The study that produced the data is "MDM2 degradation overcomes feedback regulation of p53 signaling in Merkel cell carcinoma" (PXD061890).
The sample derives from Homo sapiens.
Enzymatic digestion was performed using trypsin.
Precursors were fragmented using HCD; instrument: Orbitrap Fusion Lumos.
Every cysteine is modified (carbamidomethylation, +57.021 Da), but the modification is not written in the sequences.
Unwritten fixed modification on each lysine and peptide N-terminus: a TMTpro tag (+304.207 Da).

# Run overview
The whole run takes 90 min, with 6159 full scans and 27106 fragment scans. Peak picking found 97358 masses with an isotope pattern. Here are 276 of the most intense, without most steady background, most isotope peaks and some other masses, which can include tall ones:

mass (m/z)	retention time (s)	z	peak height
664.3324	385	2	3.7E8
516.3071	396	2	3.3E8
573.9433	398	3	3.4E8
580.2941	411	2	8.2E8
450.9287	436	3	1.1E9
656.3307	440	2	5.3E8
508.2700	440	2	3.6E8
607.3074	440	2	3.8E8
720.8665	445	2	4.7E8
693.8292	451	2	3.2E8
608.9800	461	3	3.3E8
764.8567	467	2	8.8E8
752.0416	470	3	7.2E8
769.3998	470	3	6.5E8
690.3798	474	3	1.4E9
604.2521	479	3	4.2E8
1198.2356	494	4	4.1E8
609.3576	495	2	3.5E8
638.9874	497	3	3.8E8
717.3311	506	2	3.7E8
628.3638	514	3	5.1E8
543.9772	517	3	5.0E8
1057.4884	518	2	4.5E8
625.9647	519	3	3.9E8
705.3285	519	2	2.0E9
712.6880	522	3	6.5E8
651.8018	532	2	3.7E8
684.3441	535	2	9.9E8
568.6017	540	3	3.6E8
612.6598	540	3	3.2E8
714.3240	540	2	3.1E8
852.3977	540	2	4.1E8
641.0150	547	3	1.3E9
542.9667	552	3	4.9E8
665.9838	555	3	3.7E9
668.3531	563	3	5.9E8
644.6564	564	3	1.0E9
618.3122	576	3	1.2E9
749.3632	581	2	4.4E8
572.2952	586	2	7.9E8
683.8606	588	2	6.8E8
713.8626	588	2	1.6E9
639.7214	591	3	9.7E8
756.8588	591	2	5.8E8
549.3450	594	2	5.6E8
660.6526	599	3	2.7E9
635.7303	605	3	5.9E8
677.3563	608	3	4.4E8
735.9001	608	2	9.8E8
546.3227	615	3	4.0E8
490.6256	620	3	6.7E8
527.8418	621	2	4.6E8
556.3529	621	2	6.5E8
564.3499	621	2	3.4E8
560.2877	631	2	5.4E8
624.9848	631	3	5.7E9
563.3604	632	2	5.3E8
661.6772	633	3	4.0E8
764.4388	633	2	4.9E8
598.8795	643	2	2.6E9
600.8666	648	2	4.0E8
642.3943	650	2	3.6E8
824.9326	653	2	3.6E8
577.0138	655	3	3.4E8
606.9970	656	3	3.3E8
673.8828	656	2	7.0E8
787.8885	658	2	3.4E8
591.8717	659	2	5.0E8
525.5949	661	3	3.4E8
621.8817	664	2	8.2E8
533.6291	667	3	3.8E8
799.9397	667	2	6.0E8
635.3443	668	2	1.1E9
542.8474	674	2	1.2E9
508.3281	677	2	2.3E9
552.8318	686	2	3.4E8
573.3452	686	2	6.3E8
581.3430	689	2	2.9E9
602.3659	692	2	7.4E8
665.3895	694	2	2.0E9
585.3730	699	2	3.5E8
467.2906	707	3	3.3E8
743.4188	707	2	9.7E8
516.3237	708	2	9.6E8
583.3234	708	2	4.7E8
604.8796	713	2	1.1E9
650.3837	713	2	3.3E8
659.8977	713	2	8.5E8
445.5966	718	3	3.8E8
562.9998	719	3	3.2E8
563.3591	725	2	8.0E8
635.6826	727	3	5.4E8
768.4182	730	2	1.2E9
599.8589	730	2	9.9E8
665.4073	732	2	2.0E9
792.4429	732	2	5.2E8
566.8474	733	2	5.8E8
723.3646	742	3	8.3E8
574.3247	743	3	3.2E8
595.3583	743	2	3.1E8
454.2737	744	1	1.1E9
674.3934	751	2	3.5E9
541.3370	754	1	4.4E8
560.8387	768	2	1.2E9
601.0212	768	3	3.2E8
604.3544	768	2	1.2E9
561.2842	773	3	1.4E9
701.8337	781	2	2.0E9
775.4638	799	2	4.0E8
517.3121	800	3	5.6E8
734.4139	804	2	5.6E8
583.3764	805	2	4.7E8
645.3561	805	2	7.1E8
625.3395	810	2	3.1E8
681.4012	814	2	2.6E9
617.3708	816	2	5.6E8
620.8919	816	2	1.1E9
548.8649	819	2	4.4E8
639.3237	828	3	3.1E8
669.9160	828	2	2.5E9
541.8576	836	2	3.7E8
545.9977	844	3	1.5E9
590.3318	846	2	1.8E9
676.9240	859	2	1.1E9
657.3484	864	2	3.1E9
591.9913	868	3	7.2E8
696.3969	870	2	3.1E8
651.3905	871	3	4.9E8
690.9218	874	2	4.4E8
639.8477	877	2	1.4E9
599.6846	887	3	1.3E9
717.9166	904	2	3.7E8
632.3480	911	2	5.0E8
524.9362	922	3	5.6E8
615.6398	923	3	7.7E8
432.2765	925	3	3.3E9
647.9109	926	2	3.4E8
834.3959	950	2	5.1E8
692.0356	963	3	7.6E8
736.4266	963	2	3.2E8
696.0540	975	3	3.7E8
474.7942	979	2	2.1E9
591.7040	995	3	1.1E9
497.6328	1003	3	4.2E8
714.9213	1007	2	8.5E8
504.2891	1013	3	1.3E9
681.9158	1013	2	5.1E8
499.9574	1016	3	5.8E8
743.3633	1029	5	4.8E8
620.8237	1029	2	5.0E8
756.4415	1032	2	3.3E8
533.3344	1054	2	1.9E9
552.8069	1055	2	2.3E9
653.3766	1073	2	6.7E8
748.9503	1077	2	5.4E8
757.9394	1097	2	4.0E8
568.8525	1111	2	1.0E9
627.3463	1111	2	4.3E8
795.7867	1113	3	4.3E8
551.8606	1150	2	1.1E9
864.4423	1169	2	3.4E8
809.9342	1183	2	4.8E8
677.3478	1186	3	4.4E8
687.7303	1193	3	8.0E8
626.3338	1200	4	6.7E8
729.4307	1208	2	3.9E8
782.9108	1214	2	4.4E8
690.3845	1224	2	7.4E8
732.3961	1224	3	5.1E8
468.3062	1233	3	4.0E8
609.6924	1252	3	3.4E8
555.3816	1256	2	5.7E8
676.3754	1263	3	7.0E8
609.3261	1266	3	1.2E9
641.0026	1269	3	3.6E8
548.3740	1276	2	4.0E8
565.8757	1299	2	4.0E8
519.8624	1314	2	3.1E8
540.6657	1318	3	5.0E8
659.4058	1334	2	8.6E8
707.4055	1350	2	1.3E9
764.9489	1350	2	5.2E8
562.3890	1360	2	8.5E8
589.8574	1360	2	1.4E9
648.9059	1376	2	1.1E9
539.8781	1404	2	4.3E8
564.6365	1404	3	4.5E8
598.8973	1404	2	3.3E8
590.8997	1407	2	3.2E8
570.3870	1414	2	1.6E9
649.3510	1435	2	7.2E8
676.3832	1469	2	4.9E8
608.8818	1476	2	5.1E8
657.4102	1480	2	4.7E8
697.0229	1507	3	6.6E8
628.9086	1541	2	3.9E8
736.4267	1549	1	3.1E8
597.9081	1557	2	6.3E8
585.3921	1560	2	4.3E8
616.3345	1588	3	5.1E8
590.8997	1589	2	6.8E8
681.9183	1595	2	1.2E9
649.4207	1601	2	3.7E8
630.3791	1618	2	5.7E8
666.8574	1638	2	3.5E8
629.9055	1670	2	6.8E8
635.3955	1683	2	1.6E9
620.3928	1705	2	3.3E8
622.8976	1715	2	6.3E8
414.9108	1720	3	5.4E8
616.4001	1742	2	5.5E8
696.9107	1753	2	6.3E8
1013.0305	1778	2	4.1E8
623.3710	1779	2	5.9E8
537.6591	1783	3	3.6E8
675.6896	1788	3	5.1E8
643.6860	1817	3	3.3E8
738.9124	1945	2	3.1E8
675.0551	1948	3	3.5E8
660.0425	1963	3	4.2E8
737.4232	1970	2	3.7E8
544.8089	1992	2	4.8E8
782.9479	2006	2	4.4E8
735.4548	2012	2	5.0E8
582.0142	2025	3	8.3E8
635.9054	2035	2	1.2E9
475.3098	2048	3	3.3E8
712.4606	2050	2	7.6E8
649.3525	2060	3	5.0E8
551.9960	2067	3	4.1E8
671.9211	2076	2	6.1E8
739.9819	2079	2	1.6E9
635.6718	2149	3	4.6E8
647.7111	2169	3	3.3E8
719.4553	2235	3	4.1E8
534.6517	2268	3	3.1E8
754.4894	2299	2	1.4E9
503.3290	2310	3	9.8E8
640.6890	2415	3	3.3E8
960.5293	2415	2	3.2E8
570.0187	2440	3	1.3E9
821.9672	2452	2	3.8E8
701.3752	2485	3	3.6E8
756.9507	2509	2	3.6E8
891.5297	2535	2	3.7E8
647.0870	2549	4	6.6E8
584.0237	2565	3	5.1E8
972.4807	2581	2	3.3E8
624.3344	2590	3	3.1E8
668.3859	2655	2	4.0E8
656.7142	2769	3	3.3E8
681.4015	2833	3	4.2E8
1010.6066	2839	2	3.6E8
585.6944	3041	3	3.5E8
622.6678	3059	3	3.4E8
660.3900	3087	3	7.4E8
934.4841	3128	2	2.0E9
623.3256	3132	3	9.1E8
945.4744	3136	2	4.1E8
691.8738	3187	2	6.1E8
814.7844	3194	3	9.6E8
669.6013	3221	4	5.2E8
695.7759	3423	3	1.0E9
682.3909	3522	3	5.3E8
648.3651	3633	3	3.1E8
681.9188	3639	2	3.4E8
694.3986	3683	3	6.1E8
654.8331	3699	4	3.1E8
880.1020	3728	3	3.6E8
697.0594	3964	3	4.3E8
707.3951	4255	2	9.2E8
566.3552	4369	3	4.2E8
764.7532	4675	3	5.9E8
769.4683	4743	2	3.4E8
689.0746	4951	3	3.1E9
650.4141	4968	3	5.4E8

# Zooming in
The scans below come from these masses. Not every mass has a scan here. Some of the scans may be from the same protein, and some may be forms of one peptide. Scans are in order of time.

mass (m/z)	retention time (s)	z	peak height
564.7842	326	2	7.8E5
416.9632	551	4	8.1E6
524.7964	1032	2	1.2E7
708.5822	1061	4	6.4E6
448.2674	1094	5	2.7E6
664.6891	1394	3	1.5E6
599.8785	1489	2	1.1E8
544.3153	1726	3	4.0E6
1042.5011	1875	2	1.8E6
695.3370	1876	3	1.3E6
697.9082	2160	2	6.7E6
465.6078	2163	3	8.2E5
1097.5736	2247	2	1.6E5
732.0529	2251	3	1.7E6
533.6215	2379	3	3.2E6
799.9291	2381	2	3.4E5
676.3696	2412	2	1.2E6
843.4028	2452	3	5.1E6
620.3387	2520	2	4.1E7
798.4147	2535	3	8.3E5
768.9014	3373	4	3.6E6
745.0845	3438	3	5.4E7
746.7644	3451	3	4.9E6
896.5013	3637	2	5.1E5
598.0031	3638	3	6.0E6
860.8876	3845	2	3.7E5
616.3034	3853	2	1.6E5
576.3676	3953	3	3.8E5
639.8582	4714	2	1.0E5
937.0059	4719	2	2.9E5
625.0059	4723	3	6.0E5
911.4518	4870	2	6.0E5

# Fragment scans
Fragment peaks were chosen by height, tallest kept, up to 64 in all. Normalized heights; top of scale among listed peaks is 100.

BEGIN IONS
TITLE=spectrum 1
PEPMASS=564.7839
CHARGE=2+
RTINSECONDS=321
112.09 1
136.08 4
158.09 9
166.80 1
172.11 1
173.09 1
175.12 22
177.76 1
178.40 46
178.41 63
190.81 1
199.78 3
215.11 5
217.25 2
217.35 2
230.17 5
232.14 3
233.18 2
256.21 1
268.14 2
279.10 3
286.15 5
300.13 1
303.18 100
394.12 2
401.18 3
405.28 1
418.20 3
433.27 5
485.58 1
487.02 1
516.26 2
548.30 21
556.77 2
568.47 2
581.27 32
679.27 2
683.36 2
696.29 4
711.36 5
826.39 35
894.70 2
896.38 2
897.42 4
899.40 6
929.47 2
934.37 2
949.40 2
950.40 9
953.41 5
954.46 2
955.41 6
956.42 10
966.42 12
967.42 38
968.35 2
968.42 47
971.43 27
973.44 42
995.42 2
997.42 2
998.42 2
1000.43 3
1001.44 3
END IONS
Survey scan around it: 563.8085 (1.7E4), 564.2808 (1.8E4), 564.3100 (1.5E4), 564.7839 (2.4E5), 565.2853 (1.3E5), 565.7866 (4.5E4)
Best match: QDYDAGR
Probability: 99%
Source protein: Nuclear cap-binding protein subunit 2 (NCBP2, P52298)
Labelled peaks: 112.09 -> immonium R-NH3; 136.08 -> immonium Y; 158.09 -> y1-NH3; 175.12 -> y1; 215.11 -> y2-NH3; 232.14 -> y2; 279.10 -> int. DY; 286.15 -> y3-NH3; 303.18 -> y3; 394.12 -> int. DYD; 401.18 -> y4-NH3; 405.28 -> a1; 418.20 -> y4; 433.27 -> b1; 548.30 -> b2; 581.27 -> y5; 679.27 -> y6-NH3; 683.36 -> a3; 696.29 -> y6; 711.36 -> b3; 826.39 -> b4; 897.42 -> b5

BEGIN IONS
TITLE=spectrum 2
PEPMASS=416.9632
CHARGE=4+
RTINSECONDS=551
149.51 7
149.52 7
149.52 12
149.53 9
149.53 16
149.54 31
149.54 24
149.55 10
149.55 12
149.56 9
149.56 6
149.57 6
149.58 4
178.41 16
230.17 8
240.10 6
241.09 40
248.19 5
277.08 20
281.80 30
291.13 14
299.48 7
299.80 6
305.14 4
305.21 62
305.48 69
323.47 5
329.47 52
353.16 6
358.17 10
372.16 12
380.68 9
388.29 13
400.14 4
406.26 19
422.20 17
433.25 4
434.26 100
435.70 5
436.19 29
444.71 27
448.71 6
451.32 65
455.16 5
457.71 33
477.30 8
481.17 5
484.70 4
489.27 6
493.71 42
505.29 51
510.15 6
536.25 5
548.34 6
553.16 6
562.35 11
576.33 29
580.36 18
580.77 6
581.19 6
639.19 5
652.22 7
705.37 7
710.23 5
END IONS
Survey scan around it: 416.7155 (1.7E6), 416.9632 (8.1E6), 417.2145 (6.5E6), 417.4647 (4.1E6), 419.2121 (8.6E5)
Best match: EAAEQDVEK plus a calcium ion in place of two protons (+37.947 Da), site not determined
Probability: 90%
Source protein: Large ribosomal subunit protein eL13 (RPL13, P26373)
Labelled peaks: 305.21 -> whole tag; 406.26 -> a1; 434.26 -> b1; 451.32 -> y1; 477.30 -> a2; 505.29 -> b2; 510.15 -> int. EQD(+37.95)V; 536.25 -> y6-H2O++; 548.34 -> a3; 562.35 -> y2-H2O; 576.33 -> b3; 580.36 -> y2; 580.77 -> y7++; 705.37 -> b4

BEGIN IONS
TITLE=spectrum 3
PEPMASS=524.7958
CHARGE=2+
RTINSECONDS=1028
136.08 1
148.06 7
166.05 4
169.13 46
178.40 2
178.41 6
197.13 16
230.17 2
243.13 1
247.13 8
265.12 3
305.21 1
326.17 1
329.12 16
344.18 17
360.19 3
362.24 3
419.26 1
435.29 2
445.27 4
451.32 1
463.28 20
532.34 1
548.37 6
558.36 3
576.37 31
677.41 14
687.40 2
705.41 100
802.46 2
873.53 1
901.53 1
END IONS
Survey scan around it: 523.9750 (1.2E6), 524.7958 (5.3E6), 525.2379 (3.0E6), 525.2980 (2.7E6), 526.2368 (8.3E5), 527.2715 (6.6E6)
Best match: GTLEPVE
Probability: 99%
Source protein: Heat shock-related 70 kDa protein 2 (HSPA2, P54652) (or a close relative)
Labelled peaks: 148.06 -> y1; 169.13 -> int. PV-CO; 197.13 -> int. PV; 243.13 -> int. LE; 247.13 -> y2; 305.21 -> whole tag; 326.17 -> y3-H2O; 344.18 -> y3; 362.24 -> b1; 435.29 -> a2; 445.27 -> b2-H2O; 463.28 -> b2; 548.37 -> a3; 558.36 -> b3-H2O; 576.37 -> b3; 677.41 -> a4; 687.40 -> b4-H2O; 705.41 -> b4; 802.46 -> b5; 873.53 -> a6; 901.53 -> b6

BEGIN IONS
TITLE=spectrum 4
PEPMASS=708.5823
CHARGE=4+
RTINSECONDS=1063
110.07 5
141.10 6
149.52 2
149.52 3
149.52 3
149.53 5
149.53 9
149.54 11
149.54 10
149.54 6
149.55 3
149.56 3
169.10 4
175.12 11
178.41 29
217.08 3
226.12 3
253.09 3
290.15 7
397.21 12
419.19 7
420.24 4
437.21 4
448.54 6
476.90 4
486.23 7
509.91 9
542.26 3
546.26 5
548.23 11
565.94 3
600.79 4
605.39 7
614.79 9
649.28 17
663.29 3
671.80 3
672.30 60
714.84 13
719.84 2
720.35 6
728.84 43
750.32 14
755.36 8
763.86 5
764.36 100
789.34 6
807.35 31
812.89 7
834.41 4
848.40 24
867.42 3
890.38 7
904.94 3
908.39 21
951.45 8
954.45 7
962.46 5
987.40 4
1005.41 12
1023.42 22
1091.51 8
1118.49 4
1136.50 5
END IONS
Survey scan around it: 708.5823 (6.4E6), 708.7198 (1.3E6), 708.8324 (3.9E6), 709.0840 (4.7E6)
Best match: DNGEFSHHDLAPALDTGTTEEDR
Probability: 99%
Source protein: Nuclear pore complex protein Nup107 (NUP107, P57740)
Labelled peaks: 110.07 -> immonium H; 141.10 -> int. AP-CO; 169.10 -> int. AP; 175.12 -> y1; 217.08 -> int. DT; 253.09 -> int. HD; 290.15 -> y2; 397.21 -> int. DLAP; 419.19 -> y3; 420.24 -> b1; 437.21 -> int. HDLA; 448.54 -> b9+++; 486.23 -> b10+++; 509.91 -> b11+++; 542.26 -> b12+++; 546.26 -> b7++; 548.23 -> y4; 565.94 -> b13+++; 614.79 -> b8++; 649.28 -> y5; 663.29 -> b9-H2O++; 672.30 -> b9++; 719.84 -> b10-H2O++; 720.35 -> b4; 728.84 -> b10++; 750.32 -> y6; 755.36 -> b11-H2O++; 764.36 -> b11++; 789.34 -> y7-H2O; 807.35 -> y7; 812.89 -> b12++; 848.40 -> b13++; 867.42 -> b5; 890.38 -> y8-H2O; 904.94 -> b14++; 908.39 -> y8; 954.45 -> b6; 962.46 -> b15++; 1005.41 -> y9-H2O; 1023.42 -> y9; 1091.51 -> b7; 1118.49 -> y10-H2O; 1136.50 -> y10

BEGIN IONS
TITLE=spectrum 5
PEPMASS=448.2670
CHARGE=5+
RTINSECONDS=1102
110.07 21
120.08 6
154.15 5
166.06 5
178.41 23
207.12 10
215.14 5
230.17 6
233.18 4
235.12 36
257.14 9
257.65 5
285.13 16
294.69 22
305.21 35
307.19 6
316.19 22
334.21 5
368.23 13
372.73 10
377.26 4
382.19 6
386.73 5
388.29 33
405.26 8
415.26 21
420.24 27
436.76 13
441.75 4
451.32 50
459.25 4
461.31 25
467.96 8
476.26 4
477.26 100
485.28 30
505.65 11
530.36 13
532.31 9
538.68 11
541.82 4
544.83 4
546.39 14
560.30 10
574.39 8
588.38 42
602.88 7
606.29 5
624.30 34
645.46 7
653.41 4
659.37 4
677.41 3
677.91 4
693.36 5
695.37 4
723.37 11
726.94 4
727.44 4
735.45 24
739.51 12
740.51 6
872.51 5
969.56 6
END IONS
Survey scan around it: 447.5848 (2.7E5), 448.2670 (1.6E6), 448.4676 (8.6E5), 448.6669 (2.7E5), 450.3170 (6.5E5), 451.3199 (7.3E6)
Best match: N(+0.98)GM(+15.99)VLKPHFHK
Probability: 99%
Source protein: Large ribosomal subunit protein eL13 (RPL13, P26373)
Labelled peaks: 110.07 -> immonium H; 120.08 -> immonium F; 207.12 -> int. PH-CO; 235.12 -> int. PH; 257.14 -> int. HF-CO; 285.13 -> int. HF; 294.69 -> y2++; 305.21 -> whole tag; 368.23 -> y3++; 382.19 -> int. PHF; 420.24 -> b1; 436.76 -> y4++; 451.32 -> y1; 459.25 -> b2-H2O; 467.96 -> y6+++; 477.26 -> b2; 485.28 -> y5++; 505.65 -> y7+++; 530.36 -> int. KP; 538.68 -> y8+++; 546.39 -> int. LK; 560.30 -> b3-CH4SO; 588.38 -> y2; 606.29 -> b3-H2O; 624.30 -> b3; 645.46 -> int. VLK; 659.37 -> b4-CH4SO; 695.37 -> a4; 723.37 -> b4; 735.45 -> y3; 872.51 -> y4; 969.56 -> y5

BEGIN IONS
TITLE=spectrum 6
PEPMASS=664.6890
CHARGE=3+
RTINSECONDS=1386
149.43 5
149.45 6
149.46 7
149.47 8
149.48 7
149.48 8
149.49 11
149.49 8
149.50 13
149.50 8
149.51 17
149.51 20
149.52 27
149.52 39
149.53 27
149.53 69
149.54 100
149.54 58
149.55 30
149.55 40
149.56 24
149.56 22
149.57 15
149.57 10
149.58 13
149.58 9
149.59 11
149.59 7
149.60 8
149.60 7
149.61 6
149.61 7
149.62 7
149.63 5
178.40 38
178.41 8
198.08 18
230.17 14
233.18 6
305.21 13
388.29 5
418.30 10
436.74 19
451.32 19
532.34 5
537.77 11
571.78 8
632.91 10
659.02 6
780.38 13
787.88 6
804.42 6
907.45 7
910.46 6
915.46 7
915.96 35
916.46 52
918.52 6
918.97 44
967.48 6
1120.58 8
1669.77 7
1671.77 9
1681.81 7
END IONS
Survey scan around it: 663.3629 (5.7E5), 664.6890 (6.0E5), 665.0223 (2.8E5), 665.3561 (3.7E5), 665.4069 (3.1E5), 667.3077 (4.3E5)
Best match: none found

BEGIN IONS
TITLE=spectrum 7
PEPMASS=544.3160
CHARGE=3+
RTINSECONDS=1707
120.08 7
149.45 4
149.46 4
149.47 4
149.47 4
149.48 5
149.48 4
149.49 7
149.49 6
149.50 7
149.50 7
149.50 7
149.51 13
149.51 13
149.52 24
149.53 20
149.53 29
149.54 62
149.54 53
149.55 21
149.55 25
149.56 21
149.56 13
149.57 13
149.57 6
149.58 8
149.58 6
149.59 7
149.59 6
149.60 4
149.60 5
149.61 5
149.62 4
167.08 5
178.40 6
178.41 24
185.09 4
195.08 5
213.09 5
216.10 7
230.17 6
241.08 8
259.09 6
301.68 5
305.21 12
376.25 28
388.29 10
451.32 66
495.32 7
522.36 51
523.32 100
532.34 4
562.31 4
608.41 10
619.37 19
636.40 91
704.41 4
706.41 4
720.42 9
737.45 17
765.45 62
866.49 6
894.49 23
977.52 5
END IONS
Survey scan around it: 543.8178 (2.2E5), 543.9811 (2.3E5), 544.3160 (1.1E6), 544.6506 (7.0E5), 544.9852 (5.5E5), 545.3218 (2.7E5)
Best match: AFLEETNAK
Probability: 99%
Source protein: Dedicator of cytokinesis protein 10 (DOCK10, Q96BY6)
Labelled peaks: 120.08 -> immonium F; 216.10 -> int. TN; 241.08 -> int. EE-H2O; 259.09 -> int. EE; 305.21 -> whole tag; 376.25 -> b1; 451.32 -> y1; 495.32 -> a2; 522.36 -> y2; 523.32 -> b2; 608.41 -> a3; 619.37 -> y3-NH3; 636.40 -> b3; 720.42 -> y4-NH3; 737.45 -> y4; 765.45 -> b4; 866.49 -> y5; 894.49 -> b5; 977.52 -> b6-H2O

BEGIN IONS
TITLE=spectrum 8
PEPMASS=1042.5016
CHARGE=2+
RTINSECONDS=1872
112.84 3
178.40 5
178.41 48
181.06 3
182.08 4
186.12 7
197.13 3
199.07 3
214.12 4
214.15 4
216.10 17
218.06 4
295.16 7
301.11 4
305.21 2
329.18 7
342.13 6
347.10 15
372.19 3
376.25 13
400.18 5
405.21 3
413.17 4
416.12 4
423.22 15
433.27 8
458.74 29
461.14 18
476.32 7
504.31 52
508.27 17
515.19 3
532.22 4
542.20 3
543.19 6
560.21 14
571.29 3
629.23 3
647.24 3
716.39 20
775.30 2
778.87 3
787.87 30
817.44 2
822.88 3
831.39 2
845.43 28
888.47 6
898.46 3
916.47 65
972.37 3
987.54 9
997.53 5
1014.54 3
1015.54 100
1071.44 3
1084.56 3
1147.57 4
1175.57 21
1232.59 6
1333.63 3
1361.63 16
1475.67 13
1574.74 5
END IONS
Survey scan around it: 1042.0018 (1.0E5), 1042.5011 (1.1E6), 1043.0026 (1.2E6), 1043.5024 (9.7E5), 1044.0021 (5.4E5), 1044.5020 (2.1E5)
Best match: AGAPDEAVCGENVSQIY
Probability: 99%
Source protein: Tubulin-specific chaperone D (TBCD, Q9BTW9)
Labelled peaks: 182.08 -> y1; 186.12 -> int. NV-CO; 214.12 -> int. NV; 216.10 -> int. SQ; 218.06 -> int. CG; 295.16 -> y2; 301.11 -> int. GEN; 305.21 -> whole tag; 329.18 -> int. SQI; 342.13 -> int. PDE; 347.10 -> int. CGE; 376.25 -> b1; 400.18 -> int. GENV; 405.21 -> y3-H2O; 413.17 -> int. APDE; 423.22 -> y3; 433.27 -> b2; 461.14 -> int. CGEN; 476.32 -> a3; 504.31 -> b3; 716.39 -> b5; 817.44 -> a6; 845.43 -> b6; 888.47 -> a7; 898.46 -> b7-H2O; 916.47 -> b7; 987.54 -> a8; 997.53 -> b8-H2O; 1015.54 -> b8; 1147.57 -> a9; 1175.57 -> b9; 1232.59 -> b10; 1333.63 -> a11; 1361.63 -> b11; 1475.67 -> b12; 1574.74 -> b13

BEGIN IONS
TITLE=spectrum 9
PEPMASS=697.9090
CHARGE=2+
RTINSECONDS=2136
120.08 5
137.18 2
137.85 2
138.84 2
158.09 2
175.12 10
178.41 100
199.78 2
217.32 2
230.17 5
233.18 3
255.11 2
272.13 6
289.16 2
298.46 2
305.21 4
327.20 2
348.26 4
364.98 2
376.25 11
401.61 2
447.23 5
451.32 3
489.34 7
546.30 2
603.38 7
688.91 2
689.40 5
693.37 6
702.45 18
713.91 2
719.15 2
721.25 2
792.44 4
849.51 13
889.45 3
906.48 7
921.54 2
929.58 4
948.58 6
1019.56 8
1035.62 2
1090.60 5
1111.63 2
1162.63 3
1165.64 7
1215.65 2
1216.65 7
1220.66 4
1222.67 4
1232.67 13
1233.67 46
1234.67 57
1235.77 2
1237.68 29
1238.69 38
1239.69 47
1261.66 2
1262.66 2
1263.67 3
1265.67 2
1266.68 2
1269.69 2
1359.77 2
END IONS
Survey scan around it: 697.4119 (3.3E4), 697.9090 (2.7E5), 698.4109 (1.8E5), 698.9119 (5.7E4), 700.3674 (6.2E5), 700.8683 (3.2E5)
Best match: AINVFVSANR
Probability: 99%
Source protein: Programmed cell death protein 10 (PDCD10, Q9BUL8)
Labelled peaks: 120.08 -> immonium F; 158.09 -> y1-NH3; 175.12 -> y1; 272.13 -> y2-NH3; 289.16 -> y2; 305.21 -> whole tag; 327.20 -> int. INV; 348.26 -> a1; 376.25 -> b1; 447.23 -> y4; 489.34 -> b2; 546.30 -> y5; 603.38 -> b3; 689.40 -> p-NH3++; 693.37 -> y6; 702.45 -> b4; 792.44 -> y7; 849.51 -> b5; 889.45 -> y8-NH3; 906.48 -> y8; 948.58 -> b6; 1019.56 -> y9; 1035.62 -> b7

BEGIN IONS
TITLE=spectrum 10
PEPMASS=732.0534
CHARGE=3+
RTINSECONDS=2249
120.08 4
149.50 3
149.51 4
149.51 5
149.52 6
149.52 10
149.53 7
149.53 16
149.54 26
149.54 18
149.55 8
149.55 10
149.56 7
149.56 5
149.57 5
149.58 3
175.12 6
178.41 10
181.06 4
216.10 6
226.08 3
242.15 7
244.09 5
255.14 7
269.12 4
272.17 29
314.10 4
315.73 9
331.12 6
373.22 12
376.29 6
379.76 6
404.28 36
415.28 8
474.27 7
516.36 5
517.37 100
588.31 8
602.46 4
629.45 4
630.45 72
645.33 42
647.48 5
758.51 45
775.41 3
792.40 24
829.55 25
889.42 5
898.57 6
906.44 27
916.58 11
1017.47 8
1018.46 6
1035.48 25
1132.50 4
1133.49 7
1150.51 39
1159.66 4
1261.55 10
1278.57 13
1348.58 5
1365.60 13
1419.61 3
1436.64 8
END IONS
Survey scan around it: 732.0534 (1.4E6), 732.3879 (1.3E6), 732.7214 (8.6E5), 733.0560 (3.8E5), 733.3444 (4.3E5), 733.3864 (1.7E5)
Best match: VLLQASQDENFGNTTPR
Probability: 99%
Source protein: Nuclear pore complex protein Nup107 (NUP107, P57740)
Labelled peaks: 120.08 -> immonium F; 175.12 -> y1; 216.10 -> int. SQ; 242.15 -> int. LQ; 244.09 -> int. QD; 255.14 -> y2-NH3; 272.17 -> y2; 331.12 -> int. SQD; 373.22 -> y3; 376.29 -> a1; 404.28 -> b1; 474.27 -> y4; 517.37 -> b2; 588.31 -> y5; 602.46 -> a3; 630.45 -> b3; 645.33 -> y6; 758.51 -> b4; 792.40 -> y7; 829.55 -> b5; 889.42 -> y8-NH3; 898.57 -> b6-H2O; 906.44 -> y8; 916.58 -> b6; 1017.47 -> y9-H2O; 1018.46 -> y9-NH3; 1035.48 -> y9; 1132.50 -> y10-H2O; 1133.49 -> y10-NH3; 1150.51 -> y10; 1159.66 -> b8; 1261.55 -> y11-NH3; 1278.57 -> y11; 1348.58 -> y12-NH3; 1365.60 -> y12; 1419.61 -> y13-NH3; 1436.64 -> y13

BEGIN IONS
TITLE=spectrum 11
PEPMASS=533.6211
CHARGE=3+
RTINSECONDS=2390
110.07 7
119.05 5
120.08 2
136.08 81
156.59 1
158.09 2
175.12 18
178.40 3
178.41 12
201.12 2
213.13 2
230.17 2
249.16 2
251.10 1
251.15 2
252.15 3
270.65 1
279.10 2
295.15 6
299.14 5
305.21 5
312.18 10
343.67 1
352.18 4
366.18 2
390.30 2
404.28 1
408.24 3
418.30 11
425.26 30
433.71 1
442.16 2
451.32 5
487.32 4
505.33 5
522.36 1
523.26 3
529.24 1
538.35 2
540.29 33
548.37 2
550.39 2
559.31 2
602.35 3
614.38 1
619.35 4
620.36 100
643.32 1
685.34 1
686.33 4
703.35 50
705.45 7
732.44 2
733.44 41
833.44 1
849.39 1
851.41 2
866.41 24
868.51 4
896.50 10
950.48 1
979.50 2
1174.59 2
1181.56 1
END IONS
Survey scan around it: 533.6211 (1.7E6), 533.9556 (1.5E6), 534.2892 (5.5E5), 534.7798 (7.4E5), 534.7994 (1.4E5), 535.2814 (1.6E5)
Best match: LSDLYYDIHR
Probability: 99%
Source protein: Dedicator of cytokinesis protein 10 (DOCK10, Q96BY6)
Labelled peaks: 110.07 -> immonium H; 136.08 -> immonium Y; 156.59 -> y2++; 158.09 -> y1-NH3; 175.12 -> y1; 213.13 -> y3++; 251.10 -> int. YD-CO; 251.15 -> int. IH; 270.65 -> y4++; 279.10 -> int. YD; 295.15 -> y2-NH3; 305.21 -> whole tag; 312.18 -> y2; 343.67 -> y5-NH3++; 352.18 -> y5++; 366.18 -> int. DIH; 390.30 -> a1; 408.24 -> y3-NH3; 418.30 -> b1; 425.26 -> y3; 433.71 -> y6++; 442.16 -> int. YYD; 487.32 -> b2-H2O; 505.33 -> b2; 523.26 -> y4-NH3; 529.24 -> int. YDIH; 540.29 -> y4; 602.35 -> b3-H2O; 620.36 -> b3; 685.34 -> y5-H2O; 686.33 -> y5-NH3; 703.35 -> y5; 705.45 -> a4; 733.44 -> b4; 849.39 -> y6-NH3; 866.41 -> y6; 868.51 -> a5; 896.50 -> b5; 979.50 -> y7; 1174.59 -> b7; 1181.56 -> y9

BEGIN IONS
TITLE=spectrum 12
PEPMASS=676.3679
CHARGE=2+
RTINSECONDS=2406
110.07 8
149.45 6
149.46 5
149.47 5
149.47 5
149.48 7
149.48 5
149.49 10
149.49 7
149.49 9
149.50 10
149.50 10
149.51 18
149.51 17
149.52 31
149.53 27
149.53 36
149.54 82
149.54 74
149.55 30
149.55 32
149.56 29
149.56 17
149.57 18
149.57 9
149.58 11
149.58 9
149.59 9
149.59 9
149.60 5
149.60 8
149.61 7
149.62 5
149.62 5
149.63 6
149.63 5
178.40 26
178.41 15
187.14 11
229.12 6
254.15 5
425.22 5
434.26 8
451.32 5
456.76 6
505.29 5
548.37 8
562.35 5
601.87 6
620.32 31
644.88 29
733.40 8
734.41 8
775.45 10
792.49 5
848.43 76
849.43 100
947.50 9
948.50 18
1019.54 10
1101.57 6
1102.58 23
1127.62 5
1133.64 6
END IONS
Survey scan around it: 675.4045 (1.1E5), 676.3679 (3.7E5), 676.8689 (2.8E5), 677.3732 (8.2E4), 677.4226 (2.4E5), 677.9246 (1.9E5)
Best match: EADLDVATIT
Probability: 65%
Source protein: Nuclear pore complex protein Nup107 (NUP107, P57740), if the peptide is right
Labelled peaks: 434.26 -> b1; 505.29 -> b2; 620.32 -> b3; 733.40 -> b4; 848.43 -> b5; 947.50 -> b6; 1101.57 -> b8-H2O

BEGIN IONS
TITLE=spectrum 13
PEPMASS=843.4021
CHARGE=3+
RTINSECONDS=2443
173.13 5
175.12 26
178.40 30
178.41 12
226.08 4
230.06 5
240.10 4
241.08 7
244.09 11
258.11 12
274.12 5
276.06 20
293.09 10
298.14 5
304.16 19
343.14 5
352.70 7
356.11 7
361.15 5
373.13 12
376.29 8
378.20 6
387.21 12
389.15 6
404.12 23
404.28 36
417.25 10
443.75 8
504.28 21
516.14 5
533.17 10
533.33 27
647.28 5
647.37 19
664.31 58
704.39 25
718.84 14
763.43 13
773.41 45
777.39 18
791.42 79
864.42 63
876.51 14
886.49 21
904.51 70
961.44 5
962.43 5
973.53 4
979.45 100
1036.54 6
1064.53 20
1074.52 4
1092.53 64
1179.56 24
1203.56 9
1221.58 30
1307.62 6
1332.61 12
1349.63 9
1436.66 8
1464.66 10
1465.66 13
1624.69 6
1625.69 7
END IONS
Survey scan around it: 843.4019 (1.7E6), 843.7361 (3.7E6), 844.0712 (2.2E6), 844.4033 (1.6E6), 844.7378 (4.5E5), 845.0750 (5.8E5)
Best match: VENGSLCDQEIDSICSIER
Probability: 99%
Source protein: Phosphatidylinositol 3,4,5-trisphosphate 3-phosphatase and dual-specificity protein phosphatase PTEN (PTEN, P60484)
Labelled peaks: 175.12 -> y1; 226.08 -> int. EN-H2O; 240.10 -> int. QE-H2O; 244.09 -> int. EN; 258.11 -> int. QE; 274.12 -> int. LC; 276.06 -> int. CD; 304.16 -> y2; 343.14 -> int. SLC-H2O; 361.15 -> int. SLC; 373.13 -> int. DQE; 376.29 -> a1; 389.15 -> int. LCD; 404.12 -> int. CDQ; 404.28 -> b1; 417.25 -> y3; 504.28 -> y4; 533.17 -> int. CDQE; 533.33 -> b2; 647.28 -> y5-NH3; 647.37 -> b3; 664.31 -> y5; 704.39 -> b4; 763.43 -> a5; 773.41 -> b5-H2O; 777.39 -> y6; 791.42 -> b5; 864.42 -> y7; 876.51 -> a6; 886.49 -> b6-H2O; 904.51 -> b6; 961.44 -> y8-H2O; 979.45 -> y8; 1036.54 -> a7; 1064.53 -> b7; 1074.52 -> y9-H2O; 1092.53 -> y9; 1179.56 -> b8; 1203.56 -> y10-H2O; 1221.58 -> y10; 1307.62 -> b9; 1332.61 -> y11-NH3; 1349.63 -> y11; 1436.66 -> b10; 1464.66 -> y12; 1465.66 -> y12 M+1; 1624.69 -> y13; 1625.69 -> y13 M+1

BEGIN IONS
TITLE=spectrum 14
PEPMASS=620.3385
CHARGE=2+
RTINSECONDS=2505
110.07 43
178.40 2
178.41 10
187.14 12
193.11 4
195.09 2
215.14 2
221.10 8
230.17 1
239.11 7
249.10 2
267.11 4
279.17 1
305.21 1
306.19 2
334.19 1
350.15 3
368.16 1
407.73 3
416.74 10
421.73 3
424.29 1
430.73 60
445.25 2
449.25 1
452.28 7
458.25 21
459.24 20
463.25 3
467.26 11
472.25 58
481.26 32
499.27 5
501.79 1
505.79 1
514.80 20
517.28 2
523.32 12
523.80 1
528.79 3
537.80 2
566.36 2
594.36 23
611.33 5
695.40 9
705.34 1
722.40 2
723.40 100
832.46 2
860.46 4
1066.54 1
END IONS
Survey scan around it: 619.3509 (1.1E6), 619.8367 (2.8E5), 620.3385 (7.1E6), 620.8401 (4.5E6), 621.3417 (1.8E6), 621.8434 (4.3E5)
Best match: FAAEHTIF
Probability: 99%
Source protein: Hydroxyacyl-coenzyme A dehydrogenase, mitochondrial (HADH, Q16836)
Labelled peaks: 110.07 -> immonium H; 187.14 -> int. TI-CO; 215.14 -> int. TI; 221.10 -> int. HT-H2O; 239.11 -> int. HT; 249.10 -> int. EH-H2O; 267.11 -> int. EH; 279.17 -> y2; 305.21 -> whole tag; 350.15 -> int. EHT-H2O; 368.16 -> int. EHT; 421.73 -> b5-H2O++; 424.29 -> a1; 430.73 -> b5++; 452.28 -> b1; 472.25 -> b6-H2O++; 481.26 -> b6++; 499.27 -> y4-H2O; 517.28 -> y4; 523.32 -> b2; 528.79 -> b7-H2O++; 537.80 -> b7++; 566.36 -> a3; 594.36 -> b3; 611.33 -> p-H2O++; 695.40 -> a4; 723.40 -> b4; 832.46 -> a5; 860.46 -> b5

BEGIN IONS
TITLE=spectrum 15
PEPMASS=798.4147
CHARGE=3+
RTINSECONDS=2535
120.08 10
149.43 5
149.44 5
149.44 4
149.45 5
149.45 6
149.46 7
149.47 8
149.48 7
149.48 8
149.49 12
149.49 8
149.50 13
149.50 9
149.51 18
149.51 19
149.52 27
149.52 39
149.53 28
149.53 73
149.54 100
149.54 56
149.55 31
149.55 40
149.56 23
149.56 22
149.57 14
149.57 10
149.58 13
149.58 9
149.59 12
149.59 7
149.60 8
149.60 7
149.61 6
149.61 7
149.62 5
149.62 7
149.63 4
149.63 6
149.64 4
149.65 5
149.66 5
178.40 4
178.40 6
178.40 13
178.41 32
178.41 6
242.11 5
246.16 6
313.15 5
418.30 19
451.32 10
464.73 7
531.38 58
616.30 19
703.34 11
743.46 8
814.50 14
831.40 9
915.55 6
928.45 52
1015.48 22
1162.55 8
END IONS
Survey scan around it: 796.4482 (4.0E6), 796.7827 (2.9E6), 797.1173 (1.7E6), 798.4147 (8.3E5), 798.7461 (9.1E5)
Best match: LIPN(+0.98)ATGTGTFSPGASPGSEAR
Probability: 95%
Source protein: Serine/threonine-protein kinase N1 (PKN1, Q16512)
Labelled peaks: 120.08 -> immonium F; 242.11 -> int. SPG; 246.16 -> y2; 313.15 -> int. SPGA; 418.30 -> b1; 464.73 -> y10++; 531.38 -> b2; 616.30 -> y6; 703.34 -> y7; 743.46 -> b4; 814.50 -> b5; 831.40 -> y9; 915.55 -> b6; 928.45 -> y10; 1015.48 -> y11; 1162.55 -> y12

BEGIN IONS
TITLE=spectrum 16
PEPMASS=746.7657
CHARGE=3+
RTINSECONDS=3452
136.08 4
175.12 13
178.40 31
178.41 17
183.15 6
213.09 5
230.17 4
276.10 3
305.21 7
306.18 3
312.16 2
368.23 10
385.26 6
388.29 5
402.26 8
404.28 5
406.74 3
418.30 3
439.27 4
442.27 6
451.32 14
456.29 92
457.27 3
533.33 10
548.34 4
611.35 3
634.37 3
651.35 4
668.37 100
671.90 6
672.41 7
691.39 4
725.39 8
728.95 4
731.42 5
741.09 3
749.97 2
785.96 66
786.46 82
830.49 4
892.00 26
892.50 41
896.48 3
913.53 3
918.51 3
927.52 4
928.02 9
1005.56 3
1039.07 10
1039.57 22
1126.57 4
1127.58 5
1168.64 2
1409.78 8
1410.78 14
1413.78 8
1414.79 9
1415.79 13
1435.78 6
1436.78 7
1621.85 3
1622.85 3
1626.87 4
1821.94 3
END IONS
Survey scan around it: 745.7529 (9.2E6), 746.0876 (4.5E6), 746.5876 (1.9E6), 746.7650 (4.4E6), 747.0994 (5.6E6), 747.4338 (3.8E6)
Best match: VGSVRPLVTELDPDAPIR
Probability: 99%
Source protein: Nuclear pore complex protein Nup107 (NUP107, P57740)
Labelled peaks: 175.12 -> y1; 213.09 -> int. DP; 305.21 -> whole tag; 368.23 -> y3-NH3; 385.26 -> y3; 402.26 -> b5++; 404.28 -> b1; 439.27 -> y4-NH3; 442.27 -> b6-NH3++; 456.29 -> y4; 548.34 -> b3; 651.35 -> y6-NH3; 668.37 -> y6; 671.90 -> b10++; 672.41 -> b10++ M+1; 741.09 -> p-NH3+++; 785.96 -> b12++; 786.46 -> b12++ M+1; 892.00 -> b14++; 892.50 -> b14++ M+1; 896.48 -> y8; 918.51 -> b15-H2O++; 927.52 -> b15++; 1126.57 -> y10; 1127.58 -> y10 M+1; 1435.78 -> y13; 1436.78 -> y13 M+1

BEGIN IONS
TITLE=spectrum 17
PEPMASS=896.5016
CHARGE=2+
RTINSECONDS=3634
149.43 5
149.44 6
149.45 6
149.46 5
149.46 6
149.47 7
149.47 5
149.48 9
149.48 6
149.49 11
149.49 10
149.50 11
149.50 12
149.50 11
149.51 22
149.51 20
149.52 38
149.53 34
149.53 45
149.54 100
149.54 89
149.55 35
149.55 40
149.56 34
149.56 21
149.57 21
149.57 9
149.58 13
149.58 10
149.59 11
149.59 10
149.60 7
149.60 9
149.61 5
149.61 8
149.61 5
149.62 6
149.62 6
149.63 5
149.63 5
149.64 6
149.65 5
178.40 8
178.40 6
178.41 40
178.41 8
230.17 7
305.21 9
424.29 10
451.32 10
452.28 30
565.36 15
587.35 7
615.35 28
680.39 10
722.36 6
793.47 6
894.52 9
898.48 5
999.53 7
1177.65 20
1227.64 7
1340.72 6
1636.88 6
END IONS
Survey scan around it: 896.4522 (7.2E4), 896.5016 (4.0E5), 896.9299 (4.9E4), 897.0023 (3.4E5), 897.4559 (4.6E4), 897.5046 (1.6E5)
Best match: FYPWTIDNK
Probability: 99%
Source protein: Alpha- and gamma-adaptin-binding protein p34 (AAGAB, Q6PD74)
Labelled peaks: 305.21 -> whole tag; 424.29 -> a1; 451.32 -> y1; 452.28 -> b1; 565.36 -> y2; 587.35 -> a2; 615.35 -> b2; 680.39 -> y3; 793.47 -> y4; 894.52 -> y5; 898.48 -> b4; 999.53 -> b5; 1177.65 -> y7; 1227.64 -> b7; 1340.72 -> y8

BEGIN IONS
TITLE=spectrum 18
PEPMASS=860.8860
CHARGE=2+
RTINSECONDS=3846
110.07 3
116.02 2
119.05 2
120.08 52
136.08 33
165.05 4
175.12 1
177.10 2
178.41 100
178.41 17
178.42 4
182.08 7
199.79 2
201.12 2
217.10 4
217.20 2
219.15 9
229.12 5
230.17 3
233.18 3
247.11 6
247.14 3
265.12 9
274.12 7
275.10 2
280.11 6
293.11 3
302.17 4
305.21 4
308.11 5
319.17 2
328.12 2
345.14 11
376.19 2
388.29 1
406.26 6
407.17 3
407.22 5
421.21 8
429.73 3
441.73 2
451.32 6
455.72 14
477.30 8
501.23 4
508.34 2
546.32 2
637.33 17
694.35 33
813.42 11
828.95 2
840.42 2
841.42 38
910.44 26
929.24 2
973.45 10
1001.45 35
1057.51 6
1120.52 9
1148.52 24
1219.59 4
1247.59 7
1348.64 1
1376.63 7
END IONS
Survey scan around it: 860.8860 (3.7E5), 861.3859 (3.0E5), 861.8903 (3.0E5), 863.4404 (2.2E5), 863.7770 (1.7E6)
Best match: TACGFCFVEYY
Probability: 99%
Source protein: Nuclear cap-binding protein subunit 2 (NCBP2, P52298)
Labelled peaks: 120.08 -> immonium F; 136.08 -> immonium Y; 182.08 -> y1; 201.12 -> int. VE-CO; 219.15 -> int. FV-CO; 229.12 -> int. VE; 247.14 -> int. FV; 265.12 -> int. EY-CO; 275.10 -> int. EY-H2O; 280.11 -> int. FC-CO; 293.11 -> int. EY; 305.21 -> whole tag; 308.11 -> int. FC; 345.14 -> y2; 376.19 -> int. FVE; 406.26 -> b1; 407.17 -> int. CFV; 477.30 -> b2; 637.33 -> b3; 694.35 -> b4; 813.42 -> a5; 841.42 -> b5; 973.45 -> a6; 1001.45 -> b6; 1120.52 -> a7; 1148.52 -> b7; 1219.59 -> a8; 1247.59 -> b8; 1348.64 -> a9; 1376.63 -> b9

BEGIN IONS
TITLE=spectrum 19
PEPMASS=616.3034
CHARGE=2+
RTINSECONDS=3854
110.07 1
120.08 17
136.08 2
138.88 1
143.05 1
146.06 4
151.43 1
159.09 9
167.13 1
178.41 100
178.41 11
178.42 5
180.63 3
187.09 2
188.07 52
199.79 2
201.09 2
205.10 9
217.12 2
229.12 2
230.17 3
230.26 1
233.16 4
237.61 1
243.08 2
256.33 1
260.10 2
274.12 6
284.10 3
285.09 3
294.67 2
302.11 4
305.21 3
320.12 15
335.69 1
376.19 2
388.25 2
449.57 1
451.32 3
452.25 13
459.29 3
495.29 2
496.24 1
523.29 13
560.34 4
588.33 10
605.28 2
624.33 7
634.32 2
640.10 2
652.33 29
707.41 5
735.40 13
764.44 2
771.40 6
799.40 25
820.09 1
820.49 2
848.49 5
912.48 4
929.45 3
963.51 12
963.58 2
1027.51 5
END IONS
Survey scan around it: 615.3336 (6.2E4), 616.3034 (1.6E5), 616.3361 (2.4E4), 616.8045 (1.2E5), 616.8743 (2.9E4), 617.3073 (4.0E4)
Best match: M(+15.99)AEFLDW
Probability: 99%
Source protein: Tubulin-specific chaperone D (TBCD, Q9BTW9)
Labelled peaks: 120.08 -> immonium F; 159.09 -> immonium W; 187.09 -> y1-H2O; 205.10 -> y1; 302.11 -> y2-H2O; 305.21 -> whole tag; 320.12 -> y2; 376.19 -> int. FLD; 452.25 -> b1; 459.29 -> b2-CH4SO; 495.29 -> a2; 523.29 -> b2; 588.33 -> b3-CH4SO; 624.33 -> a3; 634.32 -> b3-H2O; 652.33 -> b3; 735.40 -> b4-CH4SO; 771.40 -> a4; 799.40 -> b4; 848.49 -> b5-CH4SO; 912.48 -> b5; 963.51 -> b6-CH4SO; 1027.51 -> b6

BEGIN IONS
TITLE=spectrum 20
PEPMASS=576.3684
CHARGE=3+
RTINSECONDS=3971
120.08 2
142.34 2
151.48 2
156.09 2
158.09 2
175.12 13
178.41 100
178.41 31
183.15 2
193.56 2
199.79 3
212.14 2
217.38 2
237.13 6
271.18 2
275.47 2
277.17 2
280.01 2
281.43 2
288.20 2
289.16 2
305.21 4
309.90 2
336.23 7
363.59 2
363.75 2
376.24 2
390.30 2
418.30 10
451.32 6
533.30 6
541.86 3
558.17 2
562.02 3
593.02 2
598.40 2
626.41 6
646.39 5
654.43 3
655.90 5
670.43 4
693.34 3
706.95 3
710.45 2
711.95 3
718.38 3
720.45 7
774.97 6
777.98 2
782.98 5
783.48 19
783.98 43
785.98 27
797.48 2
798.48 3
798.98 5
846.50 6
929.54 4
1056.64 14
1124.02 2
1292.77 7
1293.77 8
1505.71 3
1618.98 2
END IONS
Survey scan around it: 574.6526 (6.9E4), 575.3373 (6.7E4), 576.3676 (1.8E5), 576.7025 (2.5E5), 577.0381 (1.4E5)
Best match: IPRPLSLIGSTLR
Probability: 99%
Source protein: Dedicator of cytokinesis protein 10 (DOCK10, Q96BY6)
Labelled peaks: 158.09 -> y1-NH3; 175.12 -> y1; 271.18 -> y2-NH3; 288.20 -> y2; 305.21 -> whole tag; 336.23 -> b3++; 376.24 -> b4-NH3++; 390.30 -> a1; 418.30 -> b1; 533.30 -> y5; 626.41 -> b9++; 646.39 -> y6; 654.43 -> b3-NH3; 720.45 -> b11++; 846.50 -> y8; 1056.64 -> y10; 1292.77 -> y12-NH3; 1293.77 -> y12-NH3 M+1

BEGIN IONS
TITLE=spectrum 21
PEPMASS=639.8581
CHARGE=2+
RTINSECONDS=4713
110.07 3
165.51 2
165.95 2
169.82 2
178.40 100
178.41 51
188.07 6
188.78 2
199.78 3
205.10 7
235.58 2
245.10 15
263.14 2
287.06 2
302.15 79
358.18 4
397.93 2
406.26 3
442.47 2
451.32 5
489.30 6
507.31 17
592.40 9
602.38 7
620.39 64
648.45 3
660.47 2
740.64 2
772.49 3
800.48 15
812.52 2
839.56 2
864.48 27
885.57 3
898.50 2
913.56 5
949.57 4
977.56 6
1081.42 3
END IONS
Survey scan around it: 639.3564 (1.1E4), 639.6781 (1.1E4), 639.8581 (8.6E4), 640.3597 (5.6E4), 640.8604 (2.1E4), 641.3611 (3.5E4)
Best match: TTLPM(+15.99)LPW
Probability: 98%
Source protein: TBC1 domain family member 4 (TBC1D4, O60343)
Labelled peaks: 205.10 -> y1; 245.10 -> int. PM(+15.99); 302.15 -> y2; 358.18 -> int. LPM(+15.99); 406.26 -> b1; 489.30 -> b2-H2O; 507.31 -> b2; 592.40 -> a3; 602.38 -> b3-H2O; 620.39 -> b3; 800.48 -> b5-CH4SO; 864.48 -> b5; 913.56 -> b6-CH4SO; 949.57 -> a6; 977.56 -> b6

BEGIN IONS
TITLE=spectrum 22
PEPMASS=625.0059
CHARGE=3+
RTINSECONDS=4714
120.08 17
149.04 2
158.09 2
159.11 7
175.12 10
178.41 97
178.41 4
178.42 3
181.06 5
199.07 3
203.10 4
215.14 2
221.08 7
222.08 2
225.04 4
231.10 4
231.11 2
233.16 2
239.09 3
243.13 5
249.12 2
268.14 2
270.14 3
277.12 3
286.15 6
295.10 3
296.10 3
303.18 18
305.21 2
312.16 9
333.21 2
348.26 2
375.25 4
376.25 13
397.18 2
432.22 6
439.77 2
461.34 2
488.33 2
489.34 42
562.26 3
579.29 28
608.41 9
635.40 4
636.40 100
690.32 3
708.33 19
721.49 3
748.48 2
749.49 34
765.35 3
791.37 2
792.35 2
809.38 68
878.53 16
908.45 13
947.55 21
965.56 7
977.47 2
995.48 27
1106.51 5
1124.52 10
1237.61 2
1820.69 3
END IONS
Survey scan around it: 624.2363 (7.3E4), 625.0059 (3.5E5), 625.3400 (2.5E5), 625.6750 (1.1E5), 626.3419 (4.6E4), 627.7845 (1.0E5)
Best match: ALFLESVTEFEQR
Probability: 99%
Source protein: Nuclear pore complex protein Nup107 (NUP107, P57740)
Labelled peaks: 120.08 -> immonium F; 158.09 -> y1-NH3; 175.12 -> y1; 203.10 -> int. TE-CO; 215.14 -> int. LE-CO; 231.10 -> int. TE; 243.13 -> int. LE; 249.12 -> int. EF-CO; 277.12 -> int. EF; 286.15 -> y2-NH3; 303.18 -> y2; 305.21 -> whole tag; 348.26 -> a1; 376.25 -> b1; 432.22 -> y3; 461.34 -> a2; 489.34 -> b2; 562.26 -> y4-NH3; 579.29 -> y4; 608.41 -> a3; 636.40 -> b3; 690.32 -> y5-H2O; 708.33 -> y5; 721.49 -> a4; 749.49 -> b4; 791.37 -> y6-H2O; 792.35 -> y6-NH3; 809.38 -> y6; 878.53 -> b5; 908.45 -> y7; 947.55 -> b6-H2O; 965.56 -> b6; 977.47 -> y8-H2O; 995.48 -> y8; 1106.51 -> y9-H2O; 1124.52 -> y9; 1237.61 -> y10

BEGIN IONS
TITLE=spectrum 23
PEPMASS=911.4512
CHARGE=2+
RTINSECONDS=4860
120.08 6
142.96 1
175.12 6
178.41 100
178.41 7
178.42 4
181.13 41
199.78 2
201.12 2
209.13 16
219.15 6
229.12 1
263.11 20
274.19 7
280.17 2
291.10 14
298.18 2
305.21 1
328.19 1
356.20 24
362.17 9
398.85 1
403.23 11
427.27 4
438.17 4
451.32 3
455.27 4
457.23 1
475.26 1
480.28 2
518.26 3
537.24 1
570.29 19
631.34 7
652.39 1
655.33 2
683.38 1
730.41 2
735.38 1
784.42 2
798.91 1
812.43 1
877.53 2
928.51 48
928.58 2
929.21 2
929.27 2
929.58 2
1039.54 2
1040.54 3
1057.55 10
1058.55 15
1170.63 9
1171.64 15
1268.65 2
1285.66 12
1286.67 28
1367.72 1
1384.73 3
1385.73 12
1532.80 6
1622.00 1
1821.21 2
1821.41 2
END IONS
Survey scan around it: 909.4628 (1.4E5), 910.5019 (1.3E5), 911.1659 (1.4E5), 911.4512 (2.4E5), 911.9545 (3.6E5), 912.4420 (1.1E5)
Best match: unknown

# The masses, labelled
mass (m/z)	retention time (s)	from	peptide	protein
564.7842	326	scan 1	QDYDAGR	NCBP2
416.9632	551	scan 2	EAAEQDVEK with a calcium ion in place of two protons (+37.947 Da) (unlocalised)	RPL13
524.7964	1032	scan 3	GTLEPVE	HSPA2 (or a close relative)
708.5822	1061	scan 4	DNGEFSHHDLAPALDTGTTEEDR	NUP107
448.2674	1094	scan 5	N(+0.98)GM(+15.99)VLKPHFHK	RPL13
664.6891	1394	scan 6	unassigned	-
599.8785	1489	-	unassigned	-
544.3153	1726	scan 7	AFLEETNAK	DOCK10
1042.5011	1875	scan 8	AGAPDEAVCGENVSQIY	TBCD
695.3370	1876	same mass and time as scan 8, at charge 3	AGAPDEAVCGENVSQIY	TBCD
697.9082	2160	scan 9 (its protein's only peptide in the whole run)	AINVFVSANR	PDCD10 (rests on one peptide)
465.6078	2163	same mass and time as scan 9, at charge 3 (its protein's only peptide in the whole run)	AINVFVSANR	PDCD10 (rests on one peptide)
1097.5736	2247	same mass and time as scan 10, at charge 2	VLLQASQDENFGNTTPR	NUP107
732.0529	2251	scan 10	VLLQASQDENFGNTTPR	NUP107
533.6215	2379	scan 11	LSDLYYDIHR	DOCK10
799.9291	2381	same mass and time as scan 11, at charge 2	LSDLYYDIHR	DOCK10
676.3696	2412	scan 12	EADLDVATIT (uncertain)	NUP107, if the peptide is right
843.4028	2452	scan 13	VENGSLCDQEIDSICSIER	PTEN
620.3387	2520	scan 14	FAAEHTIF	HADH
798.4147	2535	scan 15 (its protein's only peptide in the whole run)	LIPN(+0.98)ATGTGTFSPGASPGSEAR	PKN1 (rests on one peptide)
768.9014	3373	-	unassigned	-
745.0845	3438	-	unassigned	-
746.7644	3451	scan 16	VGSVRPLVTELDPDAPIR	NUP107
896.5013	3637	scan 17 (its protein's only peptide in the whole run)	FYPWTIDNK	AAGAB (rests on one peptide)
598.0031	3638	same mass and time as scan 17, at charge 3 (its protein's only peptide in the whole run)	FYPWTIDNK	AAGAB (rests on one peptide)
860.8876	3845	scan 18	TACGFCFVEYY	NCBP2
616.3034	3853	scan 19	M(+15.99)AEFLDW	TBCD
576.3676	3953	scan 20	IPRPLSLIGSTLR	DOCK10
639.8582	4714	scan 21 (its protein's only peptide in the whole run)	TTLPM(+15.99)LPW	TBC1D4 (rests on one peptide)
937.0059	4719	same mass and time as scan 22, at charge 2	ALFLESVTEFEQR	NUP107
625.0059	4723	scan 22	ALFLESVTEFEQR	NUP107
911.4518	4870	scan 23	unassigned	-

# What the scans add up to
- Scans 1 and 18: 2 peptides of Nuclear cap-binding protein subunit 2 (NCBP2, P52298). These scans cover residues 79-89 and 140-146 of its 156 residues.
- Scans 2 and 5: 2 peptides of Large ribosomal subunit protein eL13 (RPL13, P26373). These scans cover residues 6-16 and 201-209 of its 211 residues.
- Scans 4, 10, 16 and 22: 4 peptides of Nuclear pore complex protein Nup107 (NUP107, P57740). These scans cover residues 32-48, 313-330, 606-618 and 647-669 of its 925 residues. Scan 12 may belong here too.
- Scans 7, 11 and 20: 3 peptides of Dedicator of cytokinesis protein 10 (DOCK10, Q96BY6). These scans cover residues 1313-1325, 1849-1858 and 2079-2087 of its 2186 residues.
- Scans 8 and 19: 2 peptides of Tubulin-specific chaperone D (TBCD, Q9BTW9). These scans cover residues 225-231 and 833-849 of its 1192 residues.